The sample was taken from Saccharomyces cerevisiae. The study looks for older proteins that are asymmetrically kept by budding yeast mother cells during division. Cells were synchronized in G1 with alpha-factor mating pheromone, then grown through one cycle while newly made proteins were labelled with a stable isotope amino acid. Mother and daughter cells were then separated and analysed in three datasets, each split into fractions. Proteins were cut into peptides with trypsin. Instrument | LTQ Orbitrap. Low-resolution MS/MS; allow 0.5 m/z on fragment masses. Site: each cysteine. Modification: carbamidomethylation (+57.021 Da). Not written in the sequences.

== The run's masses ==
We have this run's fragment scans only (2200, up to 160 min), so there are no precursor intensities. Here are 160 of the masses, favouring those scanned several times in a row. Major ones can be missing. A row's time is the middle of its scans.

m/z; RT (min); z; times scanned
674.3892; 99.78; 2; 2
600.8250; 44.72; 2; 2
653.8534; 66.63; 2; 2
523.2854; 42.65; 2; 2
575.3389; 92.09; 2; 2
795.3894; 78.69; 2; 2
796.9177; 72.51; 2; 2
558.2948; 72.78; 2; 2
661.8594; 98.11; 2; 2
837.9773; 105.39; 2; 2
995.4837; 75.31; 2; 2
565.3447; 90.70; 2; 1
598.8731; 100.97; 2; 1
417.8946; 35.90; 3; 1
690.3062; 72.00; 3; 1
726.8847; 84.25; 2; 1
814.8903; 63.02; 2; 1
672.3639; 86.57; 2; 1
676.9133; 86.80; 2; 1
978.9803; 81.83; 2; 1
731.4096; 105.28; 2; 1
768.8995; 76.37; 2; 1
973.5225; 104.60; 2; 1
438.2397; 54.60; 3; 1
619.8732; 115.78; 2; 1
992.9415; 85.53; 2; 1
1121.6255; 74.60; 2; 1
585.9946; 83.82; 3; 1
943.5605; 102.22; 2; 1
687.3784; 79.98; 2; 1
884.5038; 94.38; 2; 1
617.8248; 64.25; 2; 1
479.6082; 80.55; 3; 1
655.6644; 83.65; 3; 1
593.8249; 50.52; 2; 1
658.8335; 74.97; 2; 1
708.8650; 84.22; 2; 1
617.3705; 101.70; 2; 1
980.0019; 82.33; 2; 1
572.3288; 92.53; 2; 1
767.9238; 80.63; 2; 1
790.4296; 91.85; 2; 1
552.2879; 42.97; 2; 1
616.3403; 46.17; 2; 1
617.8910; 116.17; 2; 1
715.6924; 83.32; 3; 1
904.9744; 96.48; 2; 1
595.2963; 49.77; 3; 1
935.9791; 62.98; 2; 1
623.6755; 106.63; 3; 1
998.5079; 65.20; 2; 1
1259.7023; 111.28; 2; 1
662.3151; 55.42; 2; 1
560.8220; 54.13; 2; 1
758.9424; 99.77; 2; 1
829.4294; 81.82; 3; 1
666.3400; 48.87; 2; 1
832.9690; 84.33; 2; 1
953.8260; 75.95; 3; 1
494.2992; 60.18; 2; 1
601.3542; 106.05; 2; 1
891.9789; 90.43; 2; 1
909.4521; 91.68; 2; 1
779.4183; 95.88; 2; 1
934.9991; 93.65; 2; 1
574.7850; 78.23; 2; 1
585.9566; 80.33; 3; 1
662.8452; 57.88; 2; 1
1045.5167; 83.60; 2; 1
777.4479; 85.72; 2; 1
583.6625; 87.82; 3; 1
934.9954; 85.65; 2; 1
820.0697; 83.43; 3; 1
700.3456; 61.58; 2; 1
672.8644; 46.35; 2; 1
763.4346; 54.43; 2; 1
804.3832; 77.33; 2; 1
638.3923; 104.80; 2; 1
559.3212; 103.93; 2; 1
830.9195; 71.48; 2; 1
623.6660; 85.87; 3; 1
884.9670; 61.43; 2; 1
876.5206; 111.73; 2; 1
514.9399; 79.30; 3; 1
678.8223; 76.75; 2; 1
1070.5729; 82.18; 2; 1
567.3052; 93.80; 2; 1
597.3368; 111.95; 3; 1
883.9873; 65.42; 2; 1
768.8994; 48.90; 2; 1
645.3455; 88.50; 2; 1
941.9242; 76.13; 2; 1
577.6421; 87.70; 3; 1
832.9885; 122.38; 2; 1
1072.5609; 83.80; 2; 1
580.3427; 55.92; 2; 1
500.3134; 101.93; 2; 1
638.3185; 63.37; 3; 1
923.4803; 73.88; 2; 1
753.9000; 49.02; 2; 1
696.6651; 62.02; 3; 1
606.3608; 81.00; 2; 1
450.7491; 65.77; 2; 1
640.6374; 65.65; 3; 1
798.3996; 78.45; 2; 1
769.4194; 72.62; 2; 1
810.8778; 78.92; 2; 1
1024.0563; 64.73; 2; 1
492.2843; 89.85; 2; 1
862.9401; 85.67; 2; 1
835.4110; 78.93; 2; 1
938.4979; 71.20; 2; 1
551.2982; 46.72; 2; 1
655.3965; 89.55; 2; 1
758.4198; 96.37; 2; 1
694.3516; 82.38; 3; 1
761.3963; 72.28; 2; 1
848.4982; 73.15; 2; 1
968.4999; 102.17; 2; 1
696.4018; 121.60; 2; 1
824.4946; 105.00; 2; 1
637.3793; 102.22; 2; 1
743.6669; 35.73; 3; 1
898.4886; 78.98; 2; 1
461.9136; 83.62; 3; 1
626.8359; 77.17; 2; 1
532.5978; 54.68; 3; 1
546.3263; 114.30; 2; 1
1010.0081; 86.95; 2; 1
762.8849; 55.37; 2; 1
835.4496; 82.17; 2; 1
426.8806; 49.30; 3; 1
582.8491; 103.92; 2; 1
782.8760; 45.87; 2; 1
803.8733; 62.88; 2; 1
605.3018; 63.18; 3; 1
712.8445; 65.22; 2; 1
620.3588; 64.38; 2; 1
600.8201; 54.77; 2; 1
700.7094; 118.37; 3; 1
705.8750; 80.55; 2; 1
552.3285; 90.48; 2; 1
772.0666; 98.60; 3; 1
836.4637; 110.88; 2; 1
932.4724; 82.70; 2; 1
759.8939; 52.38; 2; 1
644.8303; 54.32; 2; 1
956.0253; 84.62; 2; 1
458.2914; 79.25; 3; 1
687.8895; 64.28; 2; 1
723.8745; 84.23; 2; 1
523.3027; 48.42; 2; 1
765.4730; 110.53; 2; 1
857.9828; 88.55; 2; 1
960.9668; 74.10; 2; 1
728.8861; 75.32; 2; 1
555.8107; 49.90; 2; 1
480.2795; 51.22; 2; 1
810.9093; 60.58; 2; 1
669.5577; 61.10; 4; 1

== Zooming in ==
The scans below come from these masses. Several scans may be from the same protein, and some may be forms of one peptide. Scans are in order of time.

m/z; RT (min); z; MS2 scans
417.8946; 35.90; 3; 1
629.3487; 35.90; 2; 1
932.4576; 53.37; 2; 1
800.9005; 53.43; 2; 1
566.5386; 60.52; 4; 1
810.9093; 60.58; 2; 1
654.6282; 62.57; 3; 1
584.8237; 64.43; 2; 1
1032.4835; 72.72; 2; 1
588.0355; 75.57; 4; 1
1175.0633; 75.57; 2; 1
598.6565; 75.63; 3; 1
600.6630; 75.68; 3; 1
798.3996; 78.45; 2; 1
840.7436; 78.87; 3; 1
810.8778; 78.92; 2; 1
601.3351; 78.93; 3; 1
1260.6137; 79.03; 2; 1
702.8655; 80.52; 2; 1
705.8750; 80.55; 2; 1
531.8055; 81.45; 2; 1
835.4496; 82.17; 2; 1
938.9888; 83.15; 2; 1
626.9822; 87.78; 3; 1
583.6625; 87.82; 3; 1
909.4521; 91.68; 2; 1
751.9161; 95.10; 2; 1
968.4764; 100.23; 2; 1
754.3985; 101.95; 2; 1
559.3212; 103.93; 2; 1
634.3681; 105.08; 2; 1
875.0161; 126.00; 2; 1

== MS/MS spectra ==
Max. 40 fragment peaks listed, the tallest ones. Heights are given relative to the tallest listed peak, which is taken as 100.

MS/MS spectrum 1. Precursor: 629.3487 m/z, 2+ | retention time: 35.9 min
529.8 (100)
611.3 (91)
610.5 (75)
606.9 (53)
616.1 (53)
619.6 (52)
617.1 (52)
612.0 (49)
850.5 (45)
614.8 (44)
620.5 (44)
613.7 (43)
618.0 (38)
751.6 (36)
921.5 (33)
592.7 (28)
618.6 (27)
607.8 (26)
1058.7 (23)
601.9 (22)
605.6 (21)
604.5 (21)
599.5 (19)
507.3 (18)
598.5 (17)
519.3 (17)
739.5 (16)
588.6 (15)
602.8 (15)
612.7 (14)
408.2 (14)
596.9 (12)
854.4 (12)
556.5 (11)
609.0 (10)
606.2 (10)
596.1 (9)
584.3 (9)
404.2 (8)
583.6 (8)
Identified fragments:
751.6 y6
850.5 y7
921.5 y8
1058.7 y9
529.8 y9++
408.2 b4
507.3 b5
Candidate peptides:
#1 AQHAVILDQEK[Label:13C(6)]	0.99
Source protein: Small ribosomal subunit protein eS25A (RPS25A, Q3E792) (or a close relative)

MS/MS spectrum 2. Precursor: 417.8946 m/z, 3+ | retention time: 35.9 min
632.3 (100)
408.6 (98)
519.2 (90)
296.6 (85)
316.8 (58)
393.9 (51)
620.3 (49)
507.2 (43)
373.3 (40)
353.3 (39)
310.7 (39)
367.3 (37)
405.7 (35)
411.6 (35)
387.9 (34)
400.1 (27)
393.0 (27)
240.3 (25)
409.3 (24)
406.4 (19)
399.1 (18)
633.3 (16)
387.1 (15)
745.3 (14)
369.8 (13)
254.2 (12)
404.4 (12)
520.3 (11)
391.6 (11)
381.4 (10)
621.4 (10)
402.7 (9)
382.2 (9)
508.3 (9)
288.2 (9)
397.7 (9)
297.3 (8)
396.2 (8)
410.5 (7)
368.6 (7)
Identified fragments:
519.2 y4
632.3 y5
316.8 y5++
745.3 y6
373.3 y6++
507.2 b5
254.2 b5++
620.3 b6
310.7 b6++
367.3 b7++
508.3 b5 iso1
520.3 y4 iso1
621.4 b6 iso1
633.3 y5 iso1
Candidate peptides:
#1 AQHAVILDQEK	0.99
Source protein: Small ribosomal subunit protein eS25A (RPS25A, Q3E792) (or a close relative)

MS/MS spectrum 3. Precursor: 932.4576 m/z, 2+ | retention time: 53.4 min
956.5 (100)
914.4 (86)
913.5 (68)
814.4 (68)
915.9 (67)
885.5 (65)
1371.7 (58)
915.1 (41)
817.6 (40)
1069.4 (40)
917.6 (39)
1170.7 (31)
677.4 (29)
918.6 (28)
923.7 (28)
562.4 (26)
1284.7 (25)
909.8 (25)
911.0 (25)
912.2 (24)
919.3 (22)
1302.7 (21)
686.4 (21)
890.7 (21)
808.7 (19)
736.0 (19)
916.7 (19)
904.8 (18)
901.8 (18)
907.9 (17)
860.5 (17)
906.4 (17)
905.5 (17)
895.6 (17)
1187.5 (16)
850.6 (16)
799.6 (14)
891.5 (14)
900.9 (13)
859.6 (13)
Identified fragments:
562.4 y5
677.4 y6
814.4 y7
885.5 y8
956.5 y9
1069.4 y10
1170.7 y11
1284.7 y12
1371.7 y13
686.4 y13++
736.0 y14++
817.6 y15++
1187.5 b11
1302.7 b12
859.6 b16++
923.7 precursor-H2O++
Candidate peptides:
#1 TEYVSNTIAAHDNTSLK	0.99
Source protein: RNA polymerase II-associated protein 1 (PAF1, P38351)

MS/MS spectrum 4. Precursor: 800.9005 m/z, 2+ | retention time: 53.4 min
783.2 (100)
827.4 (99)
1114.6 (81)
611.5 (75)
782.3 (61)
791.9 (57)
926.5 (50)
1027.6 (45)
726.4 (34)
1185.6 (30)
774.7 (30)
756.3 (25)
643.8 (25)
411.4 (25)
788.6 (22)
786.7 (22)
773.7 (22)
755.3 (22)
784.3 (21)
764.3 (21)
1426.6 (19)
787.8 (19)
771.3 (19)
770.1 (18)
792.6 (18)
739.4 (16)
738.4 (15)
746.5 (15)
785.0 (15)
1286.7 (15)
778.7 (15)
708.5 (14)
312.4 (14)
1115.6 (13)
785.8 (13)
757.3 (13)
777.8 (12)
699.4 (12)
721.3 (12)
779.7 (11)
Identified fragments:
312.4 y2
411.4 y3
611.5 y5
726.4 y6
827.4 y7
926.5 y8
1027.6 y9
1114.6 y10
1185.6 y11
1286.7 y12
643.8 y12++
708.5 y13++
1426.6 b14
699.4 y13-H2O++
791.9 precursor-H2O++
1115.6 y10 iso1
Candidate peptides:
#1 ANETASTVTDSIVHR	0.99
Source protein: DNA repair/transcription protein MET18/MMS19 (MET18, P40469)

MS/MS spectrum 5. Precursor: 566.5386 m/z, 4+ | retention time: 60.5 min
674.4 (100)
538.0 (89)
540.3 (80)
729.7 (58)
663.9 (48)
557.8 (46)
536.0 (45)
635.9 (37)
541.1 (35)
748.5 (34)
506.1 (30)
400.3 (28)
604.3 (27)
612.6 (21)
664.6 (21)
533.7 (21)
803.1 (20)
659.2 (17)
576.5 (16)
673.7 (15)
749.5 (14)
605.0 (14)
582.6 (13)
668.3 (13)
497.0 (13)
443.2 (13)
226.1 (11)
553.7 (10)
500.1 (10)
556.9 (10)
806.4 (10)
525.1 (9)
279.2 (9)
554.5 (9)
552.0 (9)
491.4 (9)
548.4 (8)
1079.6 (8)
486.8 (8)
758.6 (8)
Identified fragments:
604.3 y5
605.0 y10++
Candidate peptides:
#1 [Gln->pyro-Glu]-QRGPQSTDDSKLYSLTSLQR	0.60
Source protein: Tyrosine-protein phosphatase 2 (PTP2, P29461), if the peptide is right

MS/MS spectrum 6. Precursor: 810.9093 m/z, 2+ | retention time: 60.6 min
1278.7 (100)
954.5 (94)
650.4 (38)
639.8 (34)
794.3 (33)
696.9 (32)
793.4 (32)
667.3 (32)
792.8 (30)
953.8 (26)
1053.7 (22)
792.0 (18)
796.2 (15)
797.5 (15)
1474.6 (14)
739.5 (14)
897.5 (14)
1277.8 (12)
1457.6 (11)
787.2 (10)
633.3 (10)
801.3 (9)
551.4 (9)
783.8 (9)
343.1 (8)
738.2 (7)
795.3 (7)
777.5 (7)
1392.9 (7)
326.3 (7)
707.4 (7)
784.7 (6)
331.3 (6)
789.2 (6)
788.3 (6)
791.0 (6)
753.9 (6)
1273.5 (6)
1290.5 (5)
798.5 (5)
Identified fragments:
739.5 y6
897.5 y8
954.5 y9
1053.7 y10
1278.7 y12
639.8 y12++
1392.9 y13
696.9 y13++
753.9 y14++
343.1 b3
667.3 b6
326.3 b3-NH3
650.4 b6-NH3
707.4 b7-NH3
793.4 y7-NH3 or b8-H2O
Candidate peptides:
#1 NNNPQVGSACLEAIK[Label:13C(6)]	0.99
Source protein: Decapping nuclease RAI1 (RAI1, P53063)

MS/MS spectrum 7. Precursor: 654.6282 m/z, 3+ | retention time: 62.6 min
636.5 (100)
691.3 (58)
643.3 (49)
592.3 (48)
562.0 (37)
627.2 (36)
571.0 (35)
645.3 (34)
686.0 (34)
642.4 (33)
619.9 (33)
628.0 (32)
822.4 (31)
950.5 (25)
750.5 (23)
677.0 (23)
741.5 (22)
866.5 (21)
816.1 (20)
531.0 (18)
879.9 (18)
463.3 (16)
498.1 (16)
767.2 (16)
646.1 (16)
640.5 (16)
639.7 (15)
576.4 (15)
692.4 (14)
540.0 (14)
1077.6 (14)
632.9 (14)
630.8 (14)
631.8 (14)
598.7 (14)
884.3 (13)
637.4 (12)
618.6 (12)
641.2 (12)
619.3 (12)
Identified fragments:
463.3 y4
592.3 y5
691.3 y6
822.4 y7
950.5 y8
540.0 y9++
884.3 b7
571.0 b9++
636.5 b10++
686.0 b11++
750.5 b12++
816.1 b13++
879.9 b14++
767.2 b6-H2O
866.5 b7-H2O
677.0 b11-H2O++
741.5 b12-H2O++
692.4 y6 iso1
Candidate peptides:
#1 EMMHQQVQQMVEMQGK	0.99
Source protein: Protein SGM1 (SGM1, P47166)

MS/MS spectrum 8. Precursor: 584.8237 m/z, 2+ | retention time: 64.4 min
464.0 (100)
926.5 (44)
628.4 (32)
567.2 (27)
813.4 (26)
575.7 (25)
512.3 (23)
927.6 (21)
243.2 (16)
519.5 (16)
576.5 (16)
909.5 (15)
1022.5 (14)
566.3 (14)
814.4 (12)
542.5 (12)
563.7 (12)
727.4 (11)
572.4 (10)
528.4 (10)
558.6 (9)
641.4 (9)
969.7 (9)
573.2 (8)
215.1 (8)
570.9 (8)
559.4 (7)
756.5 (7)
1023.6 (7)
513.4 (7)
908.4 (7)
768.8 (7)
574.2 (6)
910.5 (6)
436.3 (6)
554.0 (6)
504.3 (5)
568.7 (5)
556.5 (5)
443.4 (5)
Identified fragments:
504.3 y4
641.4 y5
756.5 y6
813.4 y7
926.5 y8
464.0 y8++
243.2 b2
1022.5 b9
908.4 y8-H2O
519.5 y9-H2O++
215.1 a2
528.4 y9++ or b5
909.5 b8 or y8-NH3
575.7 precursor-H2O++
814.4 y7 iso1
927.6 y8 iso1
1023.6 b9 iso1
Candidate peptides:
#1 IELGDHMIIK	0.99
Source protein: Oxysterol-binding protein homolog 6 (OSH6, Q02201)

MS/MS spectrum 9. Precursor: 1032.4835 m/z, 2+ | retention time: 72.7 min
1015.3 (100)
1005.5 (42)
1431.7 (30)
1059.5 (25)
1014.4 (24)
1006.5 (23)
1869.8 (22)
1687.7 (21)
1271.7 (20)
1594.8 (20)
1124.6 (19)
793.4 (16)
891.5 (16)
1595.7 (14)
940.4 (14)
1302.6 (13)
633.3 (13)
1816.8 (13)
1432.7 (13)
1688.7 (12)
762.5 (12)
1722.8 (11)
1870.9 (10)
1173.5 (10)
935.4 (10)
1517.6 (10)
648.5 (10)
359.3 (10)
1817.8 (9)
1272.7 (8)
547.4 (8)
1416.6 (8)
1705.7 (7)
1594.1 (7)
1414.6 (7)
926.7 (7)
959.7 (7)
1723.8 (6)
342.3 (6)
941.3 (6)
Identified fragments:
1124.6 y10
1271.7 y11
1431.7 y12
1594.8 y13
1722.8 y14
1869.8 y15
935.4 y15++
342.3 b3
633.3 b5
793.4 b6
940.4 b7
1414.6 y12-NH3
1705.7 y14-NH3
926.7 y15-H2O++
941.3 b7 iso1
1272.7 y11 iso1
1432.7 y12 iso1
1595.7 y13 iso1
1723.8 y14 iso1
1870.9 y15 iso1
Candidate peptides:
#1 GHFQYCFLNENTGIETK[Label:13C(6)]	0.90
Source protein: Endosomal protein P24B (EMP24, P32803)

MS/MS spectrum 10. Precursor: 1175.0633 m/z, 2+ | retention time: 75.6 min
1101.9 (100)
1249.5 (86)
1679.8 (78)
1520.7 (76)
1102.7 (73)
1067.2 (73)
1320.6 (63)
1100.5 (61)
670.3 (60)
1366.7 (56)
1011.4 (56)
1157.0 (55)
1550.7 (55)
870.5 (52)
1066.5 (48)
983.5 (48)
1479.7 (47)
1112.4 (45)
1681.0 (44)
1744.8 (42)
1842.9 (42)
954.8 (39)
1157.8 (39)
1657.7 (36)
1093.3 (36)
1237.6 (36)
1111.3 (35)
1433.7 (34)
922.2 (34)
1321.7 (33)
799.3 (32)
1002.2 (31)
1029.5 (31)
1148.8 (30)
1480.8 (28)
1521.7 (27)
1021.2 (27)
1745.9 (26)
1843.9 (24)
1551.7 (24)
Identified fragments:
670.3 y5
799.3 y6
870.5 y7
983.5 y8
1112.4 y9
1249.5 y10
1320.6 y11
1433.7 y12
1520.7 y13
1657.7 y14
1744.8 y15
954.8 y16++
1029.5 b9
1100.5 b10
1237.6 b11
1366.7 b12
1479.7 b13
1550.7 b14
1679.8 b15
1842.9 b16
1066.5 b18++
1002.2 b17++ or y17-H2O++
1011.4 y17++ or b9-H2O
1321.7 y11 iso1
1480.8 b13 iso1
1521.7 y13 iso1
1551.7 b14 iso1
1681.0 b15 iso1
1745.9 y15 iso1
1843.9 b16 iso1
Candidate peptides:
#1 SQLLYSHSLAHELAEYCEAK	0.99
Source protein: Low specificity L-threonine aldolase (GLY1, P37303)

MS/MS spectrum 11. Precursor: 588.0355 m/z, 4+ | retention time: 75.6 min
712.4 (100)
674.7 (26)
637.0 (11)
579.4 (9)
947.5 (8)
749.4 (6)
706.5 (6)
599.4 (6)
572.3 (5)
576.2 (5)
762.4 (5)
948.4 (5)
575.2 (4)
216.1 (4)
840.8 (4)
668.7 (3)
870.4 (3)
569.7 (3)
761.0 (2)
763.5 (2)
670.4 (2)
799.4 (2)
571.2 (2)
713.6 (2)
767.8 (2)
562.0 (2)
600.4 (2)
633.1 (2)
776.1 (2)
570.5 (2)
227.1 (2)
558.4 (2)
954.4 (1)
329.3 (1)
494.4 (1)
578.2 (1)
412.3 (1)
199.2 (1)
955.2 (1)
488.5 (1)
Same neutral mass as scan 10, at another charge and at about the same time. Recurring here: scan 10's y5, y6 and y7.
Identified fragments:
670.4 y5
799.4 y6
870.4 y7
761.0 y13++
637.0 y16+++
674.7 y17+++
712.4 y18+++
216.1 b2
840.8 b15++
Candidate peptides:
#1 SQLLYSHSLAHELAEYCEAK	0.90
Source protein: Low specificity L-threonine aldolase (GLY1, P37303)

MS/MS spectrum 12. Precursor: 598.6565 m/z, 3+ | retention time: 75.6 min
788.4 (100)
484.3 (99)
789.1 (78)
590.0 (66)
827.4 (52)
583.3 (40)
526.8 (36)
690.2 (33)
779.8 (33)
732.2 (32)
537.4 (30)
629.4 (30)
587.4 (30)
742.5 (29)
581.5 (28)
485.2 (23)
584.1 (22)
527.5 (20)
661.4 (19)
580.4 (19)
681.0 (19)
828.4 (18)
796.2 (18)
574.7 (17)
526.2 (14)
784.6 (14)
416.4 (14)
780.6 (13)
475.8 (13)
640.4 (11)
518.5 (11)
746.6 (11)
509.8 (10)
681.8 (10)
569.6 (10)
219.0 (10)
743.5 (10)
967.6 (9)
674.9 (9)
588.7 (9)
Identified fragments:
416.4 y4
629.4 y6
742.5 y7
967.6 y9
484.3 y9++
732.2 y13++
788.4 y14++
526.2 y14+++
219.0 b2
827.4 b7
526.8 b9++
583.3 b10++
640.4 b11++
690.2 b12++
746.6 b13++
796.2 b14++
681.0 b12-H2O++
743.5 y7 iso1
828.4 b7 iso1
Candidate peptides:
#1 FAIDHNEPQLNVIVGK	0.99
Source protein: Endonuclease NBR9 (NBR9, Q08954)

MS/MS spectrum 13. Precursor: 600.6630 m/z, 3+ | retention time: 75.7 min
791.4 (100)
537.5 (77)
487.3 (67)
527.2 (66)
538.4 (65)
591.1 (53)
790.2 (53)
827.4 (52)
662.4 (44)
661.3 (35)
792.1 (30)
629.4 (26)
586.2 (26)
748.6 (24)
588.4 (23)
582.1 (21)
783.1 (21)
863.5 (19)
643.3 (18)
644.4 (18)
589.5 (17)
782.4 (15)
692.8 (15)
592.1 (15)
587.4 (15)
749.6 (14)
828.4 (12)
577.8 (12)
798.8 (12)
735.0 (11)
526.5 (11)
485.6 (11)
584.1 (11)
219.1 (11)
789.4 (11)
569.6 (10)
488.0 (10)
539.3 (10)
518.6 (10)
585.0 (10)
Relative to scan 12, this peptide measures about 6.02 Da heavier. Recurring here: scan 12's b2 and b9++. Shifted by that mass, divided by the ion's charge: that scan's y7 to 748.6, y9++ to 487.3, y13++ to 735.0, y14++ to 791.4.
Identified fragments:
748.6 y7
487.3 y9++
735.0 y13++
791.4 y14++
219.1 b2
527.2 b9++
827.4 b7 or y15++
749.6 y7 iso1
Candidate peptides:
#1 FAIDHNEPQLNVIVGK[Label:13C(6)]	0.55
Source protein: Endonuclease NBR9 (NBR9, Q08954), if the peptide is right

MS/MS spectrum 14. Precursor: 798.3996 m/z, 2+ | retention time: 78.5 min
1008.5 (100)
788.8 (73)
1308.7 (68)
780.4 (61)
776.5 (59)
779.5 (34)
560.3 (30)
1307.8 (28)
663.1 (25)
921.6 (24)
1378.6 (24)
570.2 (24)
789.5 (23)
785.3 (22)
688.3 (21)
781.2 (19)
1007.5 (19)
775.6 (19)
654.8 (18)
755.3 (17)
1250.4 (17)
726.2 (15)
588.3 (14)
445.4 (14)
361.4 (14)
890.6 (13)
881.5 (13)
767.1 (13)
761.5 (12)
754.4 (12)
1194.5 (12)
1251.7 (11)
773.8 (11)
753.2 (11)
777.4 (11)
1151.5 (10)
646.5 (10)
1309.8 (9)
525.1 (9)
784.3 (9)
Identified fragments:
921.6 y8
1008.5 y9
1194.5 y10
1251.7 y11
1308.7 y12
588.3 b5
560.3 a5
1309.8 y12 iso1
Candidate peptides:
#1 TWGGWSLNQDVQAK[Label:13C(6)]	0.90
Source protein: Vesicular-fusion protein SEC18 (SEC18, P18759)

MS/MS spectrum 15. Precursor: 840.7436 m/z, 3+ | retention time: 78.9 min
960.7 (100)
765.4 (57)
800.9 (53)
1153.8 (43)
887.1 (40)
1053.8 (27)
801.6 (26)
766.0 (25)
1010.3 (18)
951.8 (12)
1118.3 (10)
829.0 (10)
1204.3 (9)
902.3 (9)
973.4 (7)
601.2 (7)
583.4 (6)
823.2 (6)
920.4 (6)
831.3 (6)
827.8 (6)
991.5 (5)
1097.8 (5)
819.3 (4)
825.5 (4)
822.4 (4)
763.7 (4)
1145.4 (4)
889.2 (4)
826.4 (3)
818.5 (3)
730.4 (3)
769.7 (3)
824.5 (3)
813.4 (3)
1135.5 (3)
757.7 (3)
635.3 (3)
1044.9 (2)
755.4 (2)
Identified fragments:
765.4 y13++
800.9 y14++
887.1 y16++
960.7 y17++
1010.3 y18++
1053.8 y19++
1118.3 y20++
1153.8 y21++
1204.3 y22++
601.2 b6
920.4 b9
991.5 b10
730.4 b7-H2O
831.3 b8-H2O
973.4 b10-H2O
902.3 b9-H2O or b17++
951.8 y17-NH3++ or y17-H2O++
Candidate peptides:
#1 ITAESVFTAAPYNHENGIACINK	0.99
Source protein: Clathrin heavy chain (CHC1, P22137)

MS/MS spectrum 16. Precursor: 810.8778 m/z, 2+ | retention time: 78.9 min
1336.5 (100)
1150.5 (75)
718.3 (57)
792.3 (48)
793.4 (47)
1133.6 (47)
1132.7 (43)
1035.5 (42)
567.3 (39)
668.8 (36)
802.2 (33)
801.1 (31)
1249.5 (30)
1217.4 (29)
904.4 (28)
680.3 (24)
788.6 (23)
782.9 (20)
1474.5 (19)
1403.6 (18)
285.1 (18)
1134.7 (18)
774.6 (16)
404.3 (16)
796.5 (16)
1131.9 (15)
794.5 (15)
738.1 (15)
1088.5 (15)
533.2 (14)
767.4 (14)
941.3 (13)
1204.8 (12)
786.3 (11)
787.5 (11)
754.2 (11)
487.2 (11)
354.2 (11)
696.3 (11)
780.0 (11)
Identified fragments:
404.3 y3
533.2 y4
680.3 y5
904.4 y7
1035.5 y8
1150.5 y9
1249.5 y10
1336.5 y11
668.8 y11++
718.3 y12++
285.1 b3
941.3 b9
1088.5 b10
1217.4 b11
1403.6 b12
738.1 b13++
354.2 b4-H2O
786.3 b8-H2O
802.2 precursor-H2O++
Candidate peptides:
#1 NAVSVDMSHFEWAK	0.99
Source protein: Mitochondrial inner membrane i-AAA protease supercomplex subunit YME1 (YME1, P32795)

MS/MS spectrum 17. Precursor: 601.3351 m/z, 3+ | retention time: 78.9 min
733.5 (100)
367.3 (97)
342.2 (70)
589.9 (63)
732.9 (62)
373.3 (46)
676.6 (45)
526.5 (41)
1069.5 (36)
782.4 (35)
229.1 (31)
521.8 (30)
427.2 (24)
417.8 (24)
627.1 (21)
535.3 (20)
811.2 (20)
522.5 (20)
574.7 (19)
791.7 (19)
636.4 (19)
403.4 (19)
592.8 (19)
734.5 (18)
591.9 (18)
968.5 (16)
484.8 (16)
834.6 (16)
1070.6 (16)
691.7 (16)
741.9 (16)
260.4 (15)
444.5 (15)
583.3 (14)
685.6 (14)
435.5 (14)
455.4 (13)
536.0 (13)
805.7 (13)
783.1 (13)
Identified fragments:
522.5 y4
636.4 y5
733.5 y6
367.3 y6++
834.6 y7
417.8 y7++
685.6 y12++
741.9 y13++
791.7 y14++
968.5 b9
484.8 b9++
1069.5 b10
535.3 b10++
444.5 y8-H2O++
627.1 y11-H2O++
676.6 y12-H2O++
526.5 b10-H2O++
734.5 y6 iso1
1070.6 b10 iso1
Candidate peptides:
#1 YGVIVHDIATPNLIDR[Label:13C(6)]	0.99
Source protein: Mannose-1-phosphate guanyltransferase (PSA1, P41940)

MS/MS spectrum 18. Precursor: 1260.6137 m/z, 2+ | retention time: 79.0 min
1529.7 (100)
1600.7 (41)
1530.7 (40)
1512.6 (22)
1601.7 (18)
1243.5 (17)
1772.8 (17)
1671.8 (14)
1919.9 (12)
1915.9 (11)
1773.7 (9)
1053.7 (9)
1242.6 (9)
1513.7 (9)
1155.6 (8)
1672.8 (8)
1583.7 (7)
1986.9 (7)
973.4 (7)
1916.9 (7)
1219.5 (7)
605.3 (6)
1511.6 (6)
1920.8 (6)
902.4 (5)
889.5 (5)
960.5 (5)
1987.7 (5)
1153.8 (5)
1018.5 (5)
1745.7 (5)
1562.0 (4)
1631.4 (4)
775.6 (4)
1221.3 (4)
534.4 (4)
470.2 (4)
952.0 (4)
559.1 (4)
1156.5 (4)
Same neutral mass as scan 15, at another charge and at about the same time. Recurring here: that scan's y17++, y19++ and y21++.
Identified fragments:
534.4 y4
605.3 y5
775.6 y7
889.5 y8
1018.5 y9
1155.6 y10
1529.7 y13
1600.7 y14
1671.8 y15
1772.8 y16
1919.9 y17
960.5 y17++
1053.7 y19++
1153.8 y21++
1745.7 b16
1915.9 b18
1986.9 b19
1511.6 y13-H2O
1512.6 y13-NH3
1583.7 y14-NH3
902.4 b9-H2O
973.4 b10-H2O
1156.5 y10 iso1
1513.7 y13-NH3 iso1
1530.7 y13 iso1
1601.7 y14 iso1
1672.8 y15 iso1
1773.7 y16 iso1
1916.9 b18 iso1
1920.8 y17 iso1
1987.7 b19 iso1
Candidate peptides:
#1 ITAESVFTAAPYNHENGIACINK	0.99
Source protein: Clathrin heavy chain (CHC1, P22137)

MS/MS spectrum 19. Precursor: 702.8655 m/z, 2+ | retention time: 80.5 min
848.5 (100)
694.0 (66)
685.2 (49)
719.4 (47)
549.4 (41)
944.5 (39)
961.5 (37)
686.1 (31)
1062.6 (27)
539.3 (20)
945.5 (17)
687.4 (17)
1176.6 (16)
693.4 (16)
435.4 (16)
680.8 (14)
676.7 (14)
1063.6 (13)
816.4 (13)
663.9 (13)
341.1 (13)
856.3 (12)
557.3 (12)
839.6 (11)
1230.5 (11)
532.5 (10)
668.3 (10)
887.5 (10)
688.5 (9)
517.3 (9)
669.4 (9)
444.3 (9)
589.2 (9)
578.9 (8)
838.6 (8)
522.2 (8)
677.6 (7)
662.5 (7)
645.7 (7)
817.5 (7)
Identified fragments:
435.4 y3
549.4 y4
662.5 y5
719.4 y6
848.5 y7
961.5 y8
1062.6 y9
1176.6 y10
589.2 y10++
645.7 y11++
444.3 b4
557.3 b5
856.3 b8
944.5 y8-NH3
539.3 b5-H2O
668.3 b6-H2O
838.6 b8-H2O
694.0 precursor-H2O++
945.5 y8-NH3 iso1
1063.6 y9 iso1
Candidate peptides:
#1 NNNTIEGLNFIR	0.99
Source protein: Protein HRI1 (HRI1, Q05905)

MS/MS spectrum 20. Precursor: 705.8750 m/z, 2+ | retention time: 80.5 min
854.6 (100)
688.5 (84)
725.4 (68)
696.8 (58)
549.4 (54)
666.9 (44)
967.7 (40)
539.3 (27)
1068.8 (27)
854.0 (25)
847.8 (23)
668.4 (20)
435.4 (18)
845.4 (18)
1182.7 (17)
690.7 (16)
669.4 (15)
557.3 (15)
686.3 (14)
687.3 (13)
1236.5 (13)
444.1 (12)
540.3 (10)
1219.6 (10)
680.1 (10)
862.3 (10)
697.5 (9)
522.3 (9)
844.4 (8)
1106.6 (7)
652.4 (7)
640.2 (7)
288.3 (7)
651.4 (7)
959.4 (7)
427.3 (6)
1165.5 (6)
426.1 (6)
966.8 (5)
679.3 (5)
Relative to scan 19, the neutral mass is about 6.02 Da heavier. Shared peaks include scan 19's b4 and b5. Shifted by that mass: scan 19's y5 to 668.4, y6 to 725.4, y7 to 854.6, y8 to 967.7, y9 to 1068.8.
Identified fragments:
668.4 y5
725.4 y6
854.6 y7
967.7 y8
1068.8 y9
1182.7 y10
444.1 b4
557.3 b5
686.3 b6
651.4 y5-NH3
1165.5 y10-NH3
426.1 b4-H2O
427.3 b4-NH3
539.3 b5-H2O
696.8 precursor-H2O++
Candidate peptides:
#1 NNNTIEGLNFIR[Label:13C(6)]	0.99
Source protein: Protein HRI1 (HRI1, Q05905)

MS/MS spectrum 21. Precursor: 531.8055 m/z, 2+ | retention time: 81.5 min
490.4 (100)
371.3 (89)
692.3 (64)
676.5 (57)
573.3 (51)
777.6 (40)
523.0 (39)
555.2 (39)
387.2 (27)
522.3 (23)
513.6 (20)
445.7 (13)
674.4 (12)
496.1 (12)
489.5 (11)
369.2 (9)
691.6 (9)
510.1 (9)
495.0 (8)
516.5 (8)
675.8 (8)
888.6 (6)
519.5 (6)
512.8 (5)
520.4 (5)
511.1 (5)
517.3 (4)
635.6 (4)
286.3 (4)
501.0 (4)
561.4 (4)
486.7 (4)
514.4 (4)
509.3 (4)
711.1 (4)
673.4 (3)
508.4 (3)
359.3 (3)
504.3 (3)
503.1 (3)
Identified fragments:
387.2 y3
692.3 y6
371.3 b3
676.5 b6
888.6 b8
674.4 y6-H2O
561.4 a5
523.0 precursor-H2O++
Candidate peptides:
#1 VRDAFSIVR	0.60
Source protein: Peroxisomal long-chain fatty acid import protein 1 (PXA2, P34230), if the peptide is right

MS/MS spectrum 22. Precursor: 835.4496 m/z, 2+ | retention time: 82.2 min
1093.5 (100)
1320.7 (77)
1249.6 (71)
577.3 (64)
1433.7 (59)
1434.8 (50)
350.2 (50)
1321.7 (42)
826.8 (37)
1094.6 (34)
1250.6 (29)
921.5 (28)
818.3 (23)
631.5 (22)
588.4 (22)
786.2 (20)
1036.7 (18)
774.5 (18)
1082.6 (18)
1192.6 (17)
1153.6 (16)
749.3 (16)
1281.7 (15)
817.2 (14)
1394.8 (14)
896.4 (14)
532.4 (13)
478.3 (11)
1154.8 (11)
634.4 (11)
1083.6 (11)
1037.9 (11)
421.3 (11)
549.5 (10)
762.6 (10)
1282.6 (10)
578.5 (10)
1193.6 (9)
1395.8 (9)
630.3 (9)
Identified fragments:
588.4 y5
774.5 y7
921.5 y8
1036.7 y9
1093.5 y10
1192.6 y11
1249.6 y12
1320.7 y13
1433.7 y14
786.2 y15++
350.2 b3
421.3 b4
478.3 b5
577.3 b6
634.4 b7
749.3 b8
896.4 b9
1082.6 b11
1153.6 b12
1281.7 b13
1394.8 b14
762.6 b15++
826.8 precursor-H2O++
578.5 b6 iso1
1083.6 b11 iso1
1094.6 y10 iso1
1154.8 b12 iso1
1193.6 y11 iso1
1250.6 y12 iso1
1282.6 b13 iso1
1321.7 y13 iso1
1395.8 b14 iso1
1434.8 y14 iso1
Candidate peptides:
#1 VHIAGVGDFSVAQIEK	0.99
Source protein: Ribosome biogenesis protein BMS1 (BMS1, Q08965)

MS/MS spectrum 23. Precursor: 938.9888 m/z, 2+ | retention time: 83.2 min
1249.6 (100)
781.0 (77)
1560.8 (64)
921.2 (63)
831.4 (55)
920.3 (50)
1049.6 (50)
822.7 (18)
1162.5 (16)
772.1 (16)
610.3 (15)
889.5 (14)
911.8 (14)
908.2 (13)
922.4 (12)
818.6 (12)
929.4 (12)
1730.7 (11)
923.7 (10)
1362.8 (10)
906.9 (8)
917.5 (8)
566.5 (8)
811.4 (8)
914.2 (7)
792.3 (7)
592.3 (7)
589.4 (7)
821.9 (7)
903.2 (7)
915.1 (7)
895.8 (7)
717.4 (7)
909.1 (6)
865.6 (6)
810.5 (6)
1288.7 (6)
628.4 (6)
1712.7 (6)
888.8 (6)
Identified fragments:
589.4 y5
717.4 y6
818.6 y7
889.5 y8
1049.6 y9
1162.5 y10
1249.6 y11
1362.8 y12
1560.8 y14
781.0 y14++
831.4 y15++
628.4 b6
1288.7 b12
1730.7 b16
772.1 y14-H2O++
822.7 y15-H2O++
610.3 b6-H2O
810.5 b8-H2O
811.4 b8-NH3
1712.7 b16-H2O
Candidate peptides:
#1 NTTPTISLCATQSELLK	0.99
Source protein: Vacuolar protein sorting-associated protein 45 (VPS45, P38932)

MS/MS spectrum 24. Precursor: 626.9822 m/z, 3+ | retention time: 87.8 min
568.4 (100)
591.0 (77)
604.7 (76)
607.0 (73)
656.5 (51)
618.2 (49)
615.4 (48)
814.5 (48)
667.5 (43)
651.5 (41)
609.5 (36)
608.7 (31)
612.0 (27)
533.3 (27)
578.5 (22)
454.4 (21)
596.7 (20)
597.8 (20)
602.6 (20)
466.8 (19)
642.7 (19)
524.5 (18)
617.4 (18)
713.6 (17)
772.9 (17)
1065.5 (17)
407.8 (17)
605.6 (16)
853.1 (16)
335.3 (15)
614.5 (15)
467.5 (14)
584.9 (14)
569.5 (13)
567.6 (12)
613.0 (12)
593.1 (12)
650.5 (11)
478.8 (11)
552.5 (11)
Identified fragments:
454.4 y3
568.4 y4
667.5 y5
814.5 y6
651.5 y10++
578.5 b5
1065.5 b9
533.3 b9++
607.0 b10++
656.5 b11++
713.6 b12++
650.5 y5-NH3
524.5 b9-H2O++
569.5 y4 iso1
Candidate peptides:
#1 VDIHIPCTEFVNLCR[Label:13C(6)]	0.90
Source protein: Poly(A) polymerase (PAP1, P29468)

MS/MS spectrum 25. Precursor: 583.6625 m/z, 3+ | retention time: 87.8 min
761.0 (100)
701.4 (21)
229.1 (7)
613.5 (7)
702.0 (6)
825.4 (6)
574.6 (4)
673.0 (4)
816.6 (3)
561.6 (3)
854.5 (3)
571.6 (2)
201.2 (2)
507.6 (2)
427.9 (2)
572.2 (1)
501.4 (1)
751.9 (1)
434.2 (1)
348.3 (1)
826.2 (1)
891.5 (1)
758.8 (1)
Identified fragments: nothing assigned
Candidate peptides: no reliable match

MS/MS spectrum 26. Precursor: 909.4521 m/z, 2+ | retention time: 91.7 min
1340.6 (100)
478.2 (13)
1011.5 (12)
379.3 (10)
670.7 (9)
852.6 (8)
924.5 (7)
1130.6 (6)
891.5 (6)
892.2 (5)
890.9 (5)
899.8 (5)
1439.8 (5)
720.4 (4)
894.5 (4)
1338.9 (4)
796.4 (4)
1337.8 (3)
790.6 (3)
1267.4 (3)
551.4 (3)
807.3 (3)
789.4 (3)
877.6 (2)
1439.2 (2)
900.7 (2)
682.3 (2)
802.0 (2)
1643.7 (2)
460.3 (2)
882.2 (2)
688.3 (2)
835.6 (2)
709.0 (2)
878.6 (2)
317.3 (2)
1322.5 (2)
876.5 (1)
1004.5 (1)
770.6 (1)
Identified fragments:
1340.6 y12
670.7 y12++
1439.8 y13
720.4 y13++
852.6 y15++
379.3 b3
478.2 b4
460.3 b4-H2O
Candidate peptides:
#1 NTYVPILSGANMNFDR[Label:13C(6)]	0.90
Source protein: Threonine dehydratase, mitochondrial (ILV1, P00927)

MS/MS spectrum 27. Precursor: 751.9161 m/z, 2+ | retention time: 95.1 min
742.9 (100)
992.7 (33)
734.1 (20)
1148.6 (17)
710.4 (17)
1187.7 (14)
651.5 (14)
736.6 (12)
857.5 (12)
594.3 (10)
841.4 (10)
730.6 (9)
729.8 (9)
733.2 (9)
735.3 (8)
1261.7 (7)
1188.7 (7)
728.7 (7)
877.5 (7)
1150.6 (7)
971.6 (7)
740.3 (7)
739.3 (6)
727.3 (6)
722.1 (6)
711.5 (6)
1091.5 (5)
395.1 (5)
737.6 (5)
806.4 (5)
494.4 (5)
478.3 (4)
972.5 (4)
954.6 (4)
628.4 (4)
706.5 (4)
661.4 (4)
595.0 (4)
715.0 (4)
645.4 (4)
Identified fragments:
478.3 y4
806.4 y7
877.5 y8
992.7 y9
1091.5 y10
1148.6 y11
1261.7 y12
395.1 b4-NH3
494.4 b5-NH3
742.9 precursor-H2O++
Candidate peptides:
#1 QLLGVDANTLMSLK	0.99
Source protein: Replication factor A protein 1 (RFA1, P22336)

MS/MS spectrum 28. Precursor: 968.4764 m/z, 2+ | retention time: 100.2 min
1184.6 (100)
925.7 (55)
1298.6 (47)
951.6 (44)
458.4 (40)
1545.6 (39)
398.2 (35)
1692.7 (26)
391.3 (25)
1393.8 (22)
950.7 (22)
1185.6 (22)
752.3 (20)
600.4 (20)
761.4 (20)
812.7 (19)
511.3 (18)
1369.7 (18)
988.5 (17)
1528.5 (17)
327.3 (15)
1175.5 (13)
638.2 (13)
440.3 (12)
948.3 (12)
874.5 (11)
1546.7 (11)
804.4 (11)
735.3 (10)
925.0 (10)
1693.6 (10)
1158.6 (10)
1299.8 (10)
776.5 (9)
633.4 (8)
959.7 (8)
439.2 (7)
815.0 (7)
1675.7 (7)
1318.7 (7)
Identified fragments:
391.3 y3
633.4 y5
761.4 y6
874.5 y7
988.5 y8
1184.6 y10
1298.6 y11
1369.7 y12
815.0 y14++
439.2 b3
638.2 b5
752.3 b6
948.3 b8
1175.5 b10
1545.6 b13
1692.7 b14
735.3 b6-NH3
1158.6 b10-NH3
1675.7 b14-NH3
959.7 precursor-H2O++
1185.6 y10 iso1
1299.8 y11 iso1
1546.7 b13 iso1
1693.6 b14 iso1
Candidate peptides:
#1 CFMQANPVNIQEIFPK	0.99
Source protein: Alpha-1,3-mannosyltransferase MNN1 (MNN1, P39106)

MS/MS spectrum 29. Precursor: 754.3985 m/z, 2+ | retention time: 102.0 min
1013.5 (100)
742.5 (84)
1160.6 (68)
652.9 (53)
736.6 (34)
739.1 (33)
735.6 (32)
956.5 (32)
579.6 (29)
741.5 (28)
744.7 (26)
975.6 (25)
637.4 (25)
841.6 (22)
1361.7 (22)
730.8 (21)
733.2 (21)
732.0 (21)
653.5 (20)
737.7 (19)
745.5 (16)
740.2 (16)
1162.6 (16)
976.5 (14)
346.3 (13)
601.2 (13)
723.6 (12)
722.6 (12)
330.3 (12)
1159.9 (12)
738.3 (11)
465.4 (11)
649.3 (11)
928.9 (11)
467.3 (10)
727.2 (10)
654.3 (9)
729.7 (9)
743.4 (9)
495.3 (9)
Identified fragments:
465.4 y4
579.6 y5
742.5 y6
841.6 y7
956.5 y8
1013.5 y9
1160.6 y10
637.4 y11++
495.3 b4
330.3 b3-H2O
649.3 b6-H2O
467.3 a4
743.4 y6 iso1
Candidate peptides:
#1 FSIFGDVYNLAQK[Label:13C(6)]	0.99
Source protein: CAAX prenyl protease 1 (STE24, P47154)

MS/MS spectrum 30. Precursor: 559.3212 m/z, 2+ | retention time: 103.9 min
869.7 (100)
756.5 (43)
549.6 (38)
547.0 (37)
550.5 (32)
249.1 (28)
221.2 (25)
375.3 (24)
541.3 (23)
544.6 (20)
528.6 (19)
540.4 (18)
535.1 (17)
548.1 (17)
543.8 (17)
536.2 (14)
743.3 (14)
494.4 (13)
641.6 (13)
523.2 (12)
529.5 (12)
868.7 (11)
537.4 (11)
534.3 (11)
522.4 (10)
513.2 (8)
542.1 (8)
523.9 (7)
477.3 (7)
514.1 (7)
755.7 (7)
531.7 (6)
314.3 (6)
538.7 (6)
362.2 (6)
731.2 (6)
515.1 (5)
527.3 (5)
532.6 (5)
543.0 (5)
Identified fragments:
494.4 y4
641.6 y5
756.5 y6
869.7 y7
249.1 b2
362.2 b3
221.2 a2
Candidate peptides:
#1 TFIDFLSIR[Label:13C(6)]	0.98
Source protein: Ribosomal RNA-processing protein 12 (RRP12, Q12754)

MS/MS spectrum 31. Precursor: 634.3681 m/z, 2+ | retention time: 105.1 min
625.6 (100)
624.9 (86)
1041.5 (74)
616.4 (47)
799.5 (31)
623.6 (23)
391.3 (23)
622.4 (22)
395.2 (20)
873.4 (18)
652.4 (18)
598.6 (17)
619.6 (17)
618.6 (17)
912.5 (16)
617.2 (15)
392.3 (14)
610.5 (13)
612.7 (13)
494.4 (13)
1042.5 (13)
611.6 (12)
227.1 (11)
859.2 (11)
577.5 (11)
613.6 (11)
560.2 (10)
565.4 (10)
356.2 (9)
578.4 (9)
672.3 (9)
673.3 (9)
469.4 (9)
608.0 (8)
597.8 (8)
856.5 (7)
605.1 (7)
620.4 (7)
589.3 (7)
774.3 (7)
Identified fragments:
395.2 y3
494.4 y4
565.4 y5
652.4 y6
799.5 y7
912.5 y8
1041.5 y9
227.1 b2
356.2 b3
469.4 b4
616.4 b5
774.3 b7
873.4 b8
856.5 b8-NH3
625.6 precursor-H2O++
617.2 b5 iso1
1042.5 y9 iso1
Candidate peptides:
#1 IIEIFSAVFTK	0.99
Source protein: Importin subunit beta-4 (KAP123, P40069)

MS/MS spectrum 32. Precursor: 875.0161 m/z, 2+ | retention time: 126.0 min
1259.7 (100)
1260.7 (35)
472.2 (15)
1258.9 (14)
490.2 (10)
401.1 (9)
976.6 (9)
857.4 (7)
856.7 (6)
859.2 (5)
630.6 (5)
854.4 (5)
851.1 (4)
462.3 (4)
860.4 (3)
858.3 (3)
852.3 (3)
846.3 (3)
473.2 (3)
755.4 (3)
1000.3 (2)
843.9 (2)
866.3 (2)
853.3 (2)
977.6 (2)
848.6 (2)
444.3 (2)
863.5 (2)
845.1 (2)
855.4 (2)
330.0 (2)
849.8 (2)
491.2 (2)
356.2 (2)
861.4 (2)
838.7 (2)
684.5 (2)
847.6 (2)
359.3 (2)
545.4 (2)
Identified fragments:
976.6 y9
1259.7 y12
630.6 y12++
490.2 b5
472.2 b5-H2O
755.4 b8-H2O
854.4 b9-H2O
462.3 a5
473.2 b5-H2O iso1
491.2 b5 iso1
855.4 b9-H2O iso1
977.6 y9 iso1
1260.7 y12 iso1
Candidate peptides:
#1 FAASIPSVVNVLDAVIK[Label:13C(6)]	0.60
Source protein: Importin subunit beta-4 (KAP123, P40069), if the peptide is right

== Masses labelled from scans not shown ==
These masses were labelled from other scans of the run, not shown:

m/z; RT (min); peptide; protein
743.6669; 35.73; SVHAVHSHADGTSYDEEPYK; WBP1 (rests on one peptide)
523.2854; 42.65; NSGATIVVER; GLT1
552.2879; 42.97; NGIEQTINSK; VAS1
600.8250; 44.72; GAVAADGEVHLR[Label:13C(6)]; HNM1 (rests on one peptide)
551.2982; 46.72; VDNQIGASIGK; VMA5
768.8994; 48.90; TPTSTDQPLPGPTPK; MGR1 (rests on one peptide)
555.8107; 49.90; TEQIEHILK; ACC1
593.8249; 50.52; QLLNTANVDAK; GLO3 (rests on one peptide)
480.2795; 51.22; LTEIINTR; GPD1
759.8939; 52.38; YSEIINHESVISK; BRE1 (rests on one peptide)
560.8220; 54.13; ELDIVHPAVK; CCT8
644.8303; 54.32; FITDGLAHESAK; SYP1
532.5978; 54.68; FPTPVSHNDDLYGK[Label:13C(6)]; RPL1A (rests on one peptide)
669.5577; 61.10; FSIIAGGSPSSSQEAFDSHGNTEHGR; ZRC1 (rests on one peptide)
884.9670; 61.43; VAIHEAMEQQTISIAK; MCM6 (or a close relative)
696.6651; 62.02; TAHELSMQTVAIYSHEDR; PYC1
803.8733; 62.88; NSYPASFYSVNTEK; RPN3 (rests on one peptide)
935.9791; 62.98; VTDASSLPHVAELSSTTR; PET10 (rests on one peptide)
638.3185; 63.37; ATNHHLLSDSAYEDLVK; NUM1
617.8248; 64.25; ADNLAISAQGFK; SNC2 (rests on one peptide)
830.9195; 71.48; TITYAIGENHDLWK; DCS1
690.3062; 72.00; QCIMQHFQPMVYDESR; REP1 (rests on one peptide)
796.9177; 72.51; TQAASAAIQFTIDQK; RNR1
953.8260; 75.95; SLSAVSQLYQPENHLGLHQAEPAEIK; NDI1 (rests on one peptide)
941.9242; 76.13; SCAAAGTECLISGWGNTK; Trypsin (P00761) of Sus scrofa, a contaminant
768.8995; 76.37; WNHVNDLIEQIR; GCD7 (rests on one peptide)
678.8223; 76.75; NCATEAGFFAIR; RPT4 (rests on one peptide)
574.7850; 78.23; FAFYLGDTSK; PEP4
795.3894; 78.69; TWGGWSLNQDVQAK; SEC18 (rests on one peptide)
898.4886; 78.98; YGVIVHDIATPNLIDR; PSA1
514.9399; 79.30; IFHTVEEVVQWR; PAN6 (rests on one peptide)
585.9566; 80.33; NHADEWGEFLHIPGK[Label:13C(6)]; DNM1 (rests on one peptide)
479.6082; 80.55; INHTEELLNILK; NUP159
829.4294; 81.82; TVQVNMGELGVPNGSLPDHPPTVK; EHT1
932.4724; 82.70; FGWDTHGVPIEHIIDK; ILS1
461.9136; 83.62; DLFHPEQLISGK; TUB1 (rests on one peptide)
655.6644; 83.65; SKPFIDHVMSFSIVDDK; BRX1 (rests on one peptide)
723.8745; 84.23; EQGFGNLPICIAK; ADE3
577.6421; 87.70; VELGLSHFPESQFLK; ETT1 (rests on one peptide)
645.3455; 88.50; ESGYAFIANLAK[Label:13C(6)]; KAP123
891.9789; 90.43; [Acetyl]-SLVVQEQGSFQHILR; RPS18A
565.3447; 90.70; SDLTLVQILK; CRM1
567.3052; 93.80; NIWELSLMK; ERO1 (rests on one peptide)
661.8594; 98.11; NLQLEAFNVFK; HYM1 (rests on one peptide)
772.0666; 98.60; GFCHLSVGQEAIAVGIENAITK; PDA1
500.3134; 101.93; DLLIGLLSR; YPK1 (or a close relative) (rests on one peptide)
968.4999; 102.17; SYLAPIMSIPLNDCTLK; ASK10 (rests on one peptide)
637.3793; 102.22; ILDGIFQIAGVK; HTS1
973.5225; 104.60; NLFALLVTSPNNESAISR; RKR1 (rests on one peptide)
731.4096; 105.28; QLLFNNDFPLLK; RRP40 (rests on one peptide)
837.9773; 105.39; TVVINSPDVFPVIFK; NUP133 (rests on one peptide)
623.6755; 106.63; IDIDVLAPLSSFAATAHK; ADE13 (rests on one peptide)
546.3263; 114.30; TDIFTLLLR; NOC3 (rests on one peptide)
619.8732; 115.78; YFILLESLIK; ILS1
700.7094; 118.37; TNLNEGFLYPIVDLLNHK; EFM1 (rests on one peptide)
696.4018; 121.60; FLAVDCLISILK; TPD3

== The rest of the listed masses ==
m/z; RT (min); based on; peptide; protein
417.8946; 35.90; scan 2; AQHAVILDQEK; RPS25A (or a close relative)
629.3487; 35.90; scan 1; AQHAVILDQEK[Label:13C(6)]; RPS25A (or a close relative)
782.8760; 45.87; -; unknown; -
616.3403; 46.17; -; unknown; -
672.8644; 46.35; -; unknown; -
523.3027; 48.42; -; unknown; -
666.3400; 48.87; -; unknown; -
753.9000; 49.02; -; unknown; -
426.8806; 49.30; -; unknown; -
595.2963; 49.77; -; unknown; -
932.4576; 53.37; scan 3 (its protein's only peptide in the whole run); TEYVSNTIAAHDNTSLK; PAF1 (rests on one peptide)
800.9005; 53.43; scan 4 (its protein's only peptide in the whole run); ANETASTVTDSIVHR; MET18 (rests on one peptide)
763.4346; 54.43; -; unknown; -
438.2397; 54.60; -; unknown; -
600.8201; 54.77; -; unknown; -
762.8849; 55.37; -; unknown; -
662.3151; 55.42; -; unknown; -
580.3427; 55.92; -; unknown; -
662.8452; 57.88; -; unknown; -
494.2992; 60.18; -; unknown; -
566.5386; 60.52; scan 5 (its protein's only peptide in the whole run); [Gln->pyro-Glu]-QRGPQSTDDSKLYSLTSLQR (uncertain); PTP2, if the peptide is right (rests on one peptide)
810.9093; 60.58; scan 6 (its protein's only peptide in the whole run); NNNPQVGSACLEAIK[Label:13C(6)]; RAI1 (rests on one peptide)
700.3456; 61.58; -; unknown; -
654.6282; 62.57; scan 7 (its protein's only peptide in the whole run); EMMHQQVQQMVEMQGK; SGM1 (rests on one peptide)
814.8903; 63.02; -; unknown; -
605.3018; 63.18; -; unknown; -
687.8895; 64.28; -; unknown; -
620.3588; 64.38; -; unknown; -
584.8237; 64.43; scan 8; IELGDHMIIK; OSH6
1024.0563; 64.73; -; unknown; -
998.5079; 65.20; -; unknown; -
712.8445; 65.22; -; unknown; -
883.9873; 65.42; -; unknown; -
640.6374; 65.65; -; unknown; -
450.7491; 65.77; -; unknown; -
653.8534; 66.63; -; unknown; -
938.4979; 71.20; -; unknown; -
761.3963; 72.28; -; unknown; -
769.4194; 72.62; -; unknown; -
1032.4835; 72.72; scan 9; GHFQYCFLNENTGIETK[Label:13C(6)]; EMP24
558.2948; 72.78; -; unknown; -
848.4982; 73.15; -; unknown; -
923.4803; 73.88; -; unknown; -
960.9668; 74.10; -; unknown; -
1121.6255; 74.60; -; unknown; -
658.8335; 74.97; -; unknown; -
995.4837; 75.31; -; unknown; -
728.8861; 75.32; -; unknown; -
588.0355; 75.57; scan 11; SQLLYSHSLAHELAEYCEAK; GLY1
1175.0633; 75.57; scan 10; SQLLYSHSLAHELAEYCEAK; GLY1
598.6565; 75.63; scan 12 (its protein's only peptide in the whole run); FAIDHNEPQLNVIVGK; NBR9 (rests on one peptide)
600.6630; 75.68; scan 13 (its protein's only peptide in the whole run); FAIDHNEPQLNVIVGK[Label:13C(6)] (uncertain); NBR9, if the peptide is right (rests on one peptide)
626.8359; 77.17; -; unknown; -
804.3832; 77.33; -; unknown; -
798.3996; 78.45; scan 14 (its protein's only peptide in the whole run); TWGGWSLNQDVQAK[Label:13C(6)]; SEC18 (rests on one peptide)
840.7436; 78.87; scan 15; ITAESVFTAAPYNHENGIACINK; CHC1
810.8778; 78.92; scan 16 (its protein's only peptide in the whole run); NAVSVDMSHFEWAK; YME1 (rests on one peptide)
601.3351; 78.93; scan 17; YGVIVHDIATPNLIDR[Label:13C(6)]; PSA1
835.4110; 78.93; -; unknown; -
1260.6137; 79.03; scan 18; ITAESVFTAAPYNHENGIACINK; CHC1
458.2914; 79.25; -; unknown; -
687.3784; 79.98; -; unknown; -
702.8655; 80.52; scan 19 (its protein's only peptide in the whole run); NNNTIEGLNFIR; HRI1 (rests on one peptide)
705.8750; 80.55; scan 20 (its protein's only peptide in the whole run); NNNTIEGLNFIR[Label:13C(6)]; HRI1 (rests on one peptide)
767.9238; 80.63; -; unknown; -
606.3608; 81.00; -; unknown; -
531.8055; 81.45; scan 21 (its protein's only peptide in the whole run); VRDAFSIVR (uncertain); PXA2, if the peptide is right (rests on one peptide)
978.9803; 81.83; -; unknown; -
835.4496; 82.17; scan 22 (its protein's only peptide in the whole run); VHIAGVGDFSVAQIEK; BMS1 (rests on one peptide)
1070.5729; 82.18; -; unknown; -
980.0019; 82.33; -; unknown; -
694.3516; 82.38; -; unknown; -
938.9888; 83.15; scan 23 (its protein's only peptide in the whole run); NTTPTISLCATQSELLK; VPS45 (rests on one peptide)
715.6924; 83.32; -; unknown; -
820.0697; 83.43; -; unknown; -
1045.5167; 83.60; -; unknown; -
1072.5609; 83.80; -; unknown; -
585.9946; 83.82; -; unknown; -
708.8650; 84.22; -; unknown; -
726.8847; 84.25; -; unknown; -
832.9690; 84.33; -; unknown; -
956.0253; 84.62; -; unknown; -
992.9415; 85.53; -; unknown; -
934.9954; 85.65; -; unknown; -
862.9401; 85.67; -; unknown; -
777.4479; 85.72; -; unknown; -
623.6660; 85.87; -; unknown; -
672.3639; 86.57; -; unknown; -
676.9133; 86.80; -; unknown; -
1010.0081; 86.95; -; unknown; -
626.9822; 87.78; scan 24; VDIHIPCTEFVNLCR[Label:13C(6)]; PAP1
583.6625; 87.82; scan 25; unknown; -
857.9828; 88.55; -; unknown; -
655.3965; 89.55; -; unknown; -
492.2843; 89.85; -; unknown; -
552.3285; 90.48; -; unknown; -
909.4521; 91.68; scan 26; NTYVPILSGANMNFDR[Label:13C(6)]; ILV1
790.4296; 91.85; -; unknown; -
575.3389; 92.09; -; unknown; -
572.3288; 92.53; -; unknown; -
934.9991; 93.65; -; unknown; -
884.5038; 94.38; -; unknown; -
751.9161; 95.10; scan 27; QLLGVDANTLMSLK; RFA1
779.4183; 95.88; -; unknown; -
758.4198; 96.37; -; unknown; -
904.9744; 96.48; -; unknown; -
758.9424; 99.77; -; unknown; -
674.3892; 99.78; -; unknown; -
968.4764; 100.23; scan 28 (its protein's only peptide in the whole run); CFMQANPVNIQEIFPK; MNN1 (rests on one peptide)
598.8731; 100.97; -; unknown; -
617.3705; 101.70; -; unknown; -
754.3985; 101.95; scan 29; FSIFGDVYNLAQK[Label:13C(6)]; STE24
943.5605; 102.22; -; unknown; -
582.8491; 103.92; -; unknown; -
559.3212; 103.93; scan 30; TFIDFLSIR[Label:13C(6)]; RRP12
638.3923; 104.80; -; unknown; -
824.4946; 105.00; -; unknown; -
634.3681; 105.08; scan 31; IIEIFSAVFTK; KAP123
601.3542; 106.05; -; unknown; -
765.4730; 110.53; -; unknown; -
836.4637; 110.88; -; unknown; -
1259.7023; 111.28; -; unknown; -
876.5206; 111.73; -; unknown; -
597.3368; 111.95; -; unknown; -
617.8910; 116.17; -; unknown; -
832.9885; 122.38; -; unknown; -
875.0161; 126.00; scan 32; FAASIPSVVNVLDAVIK[Label:13C(6)] (uncertain); KAP123, if the peptide is right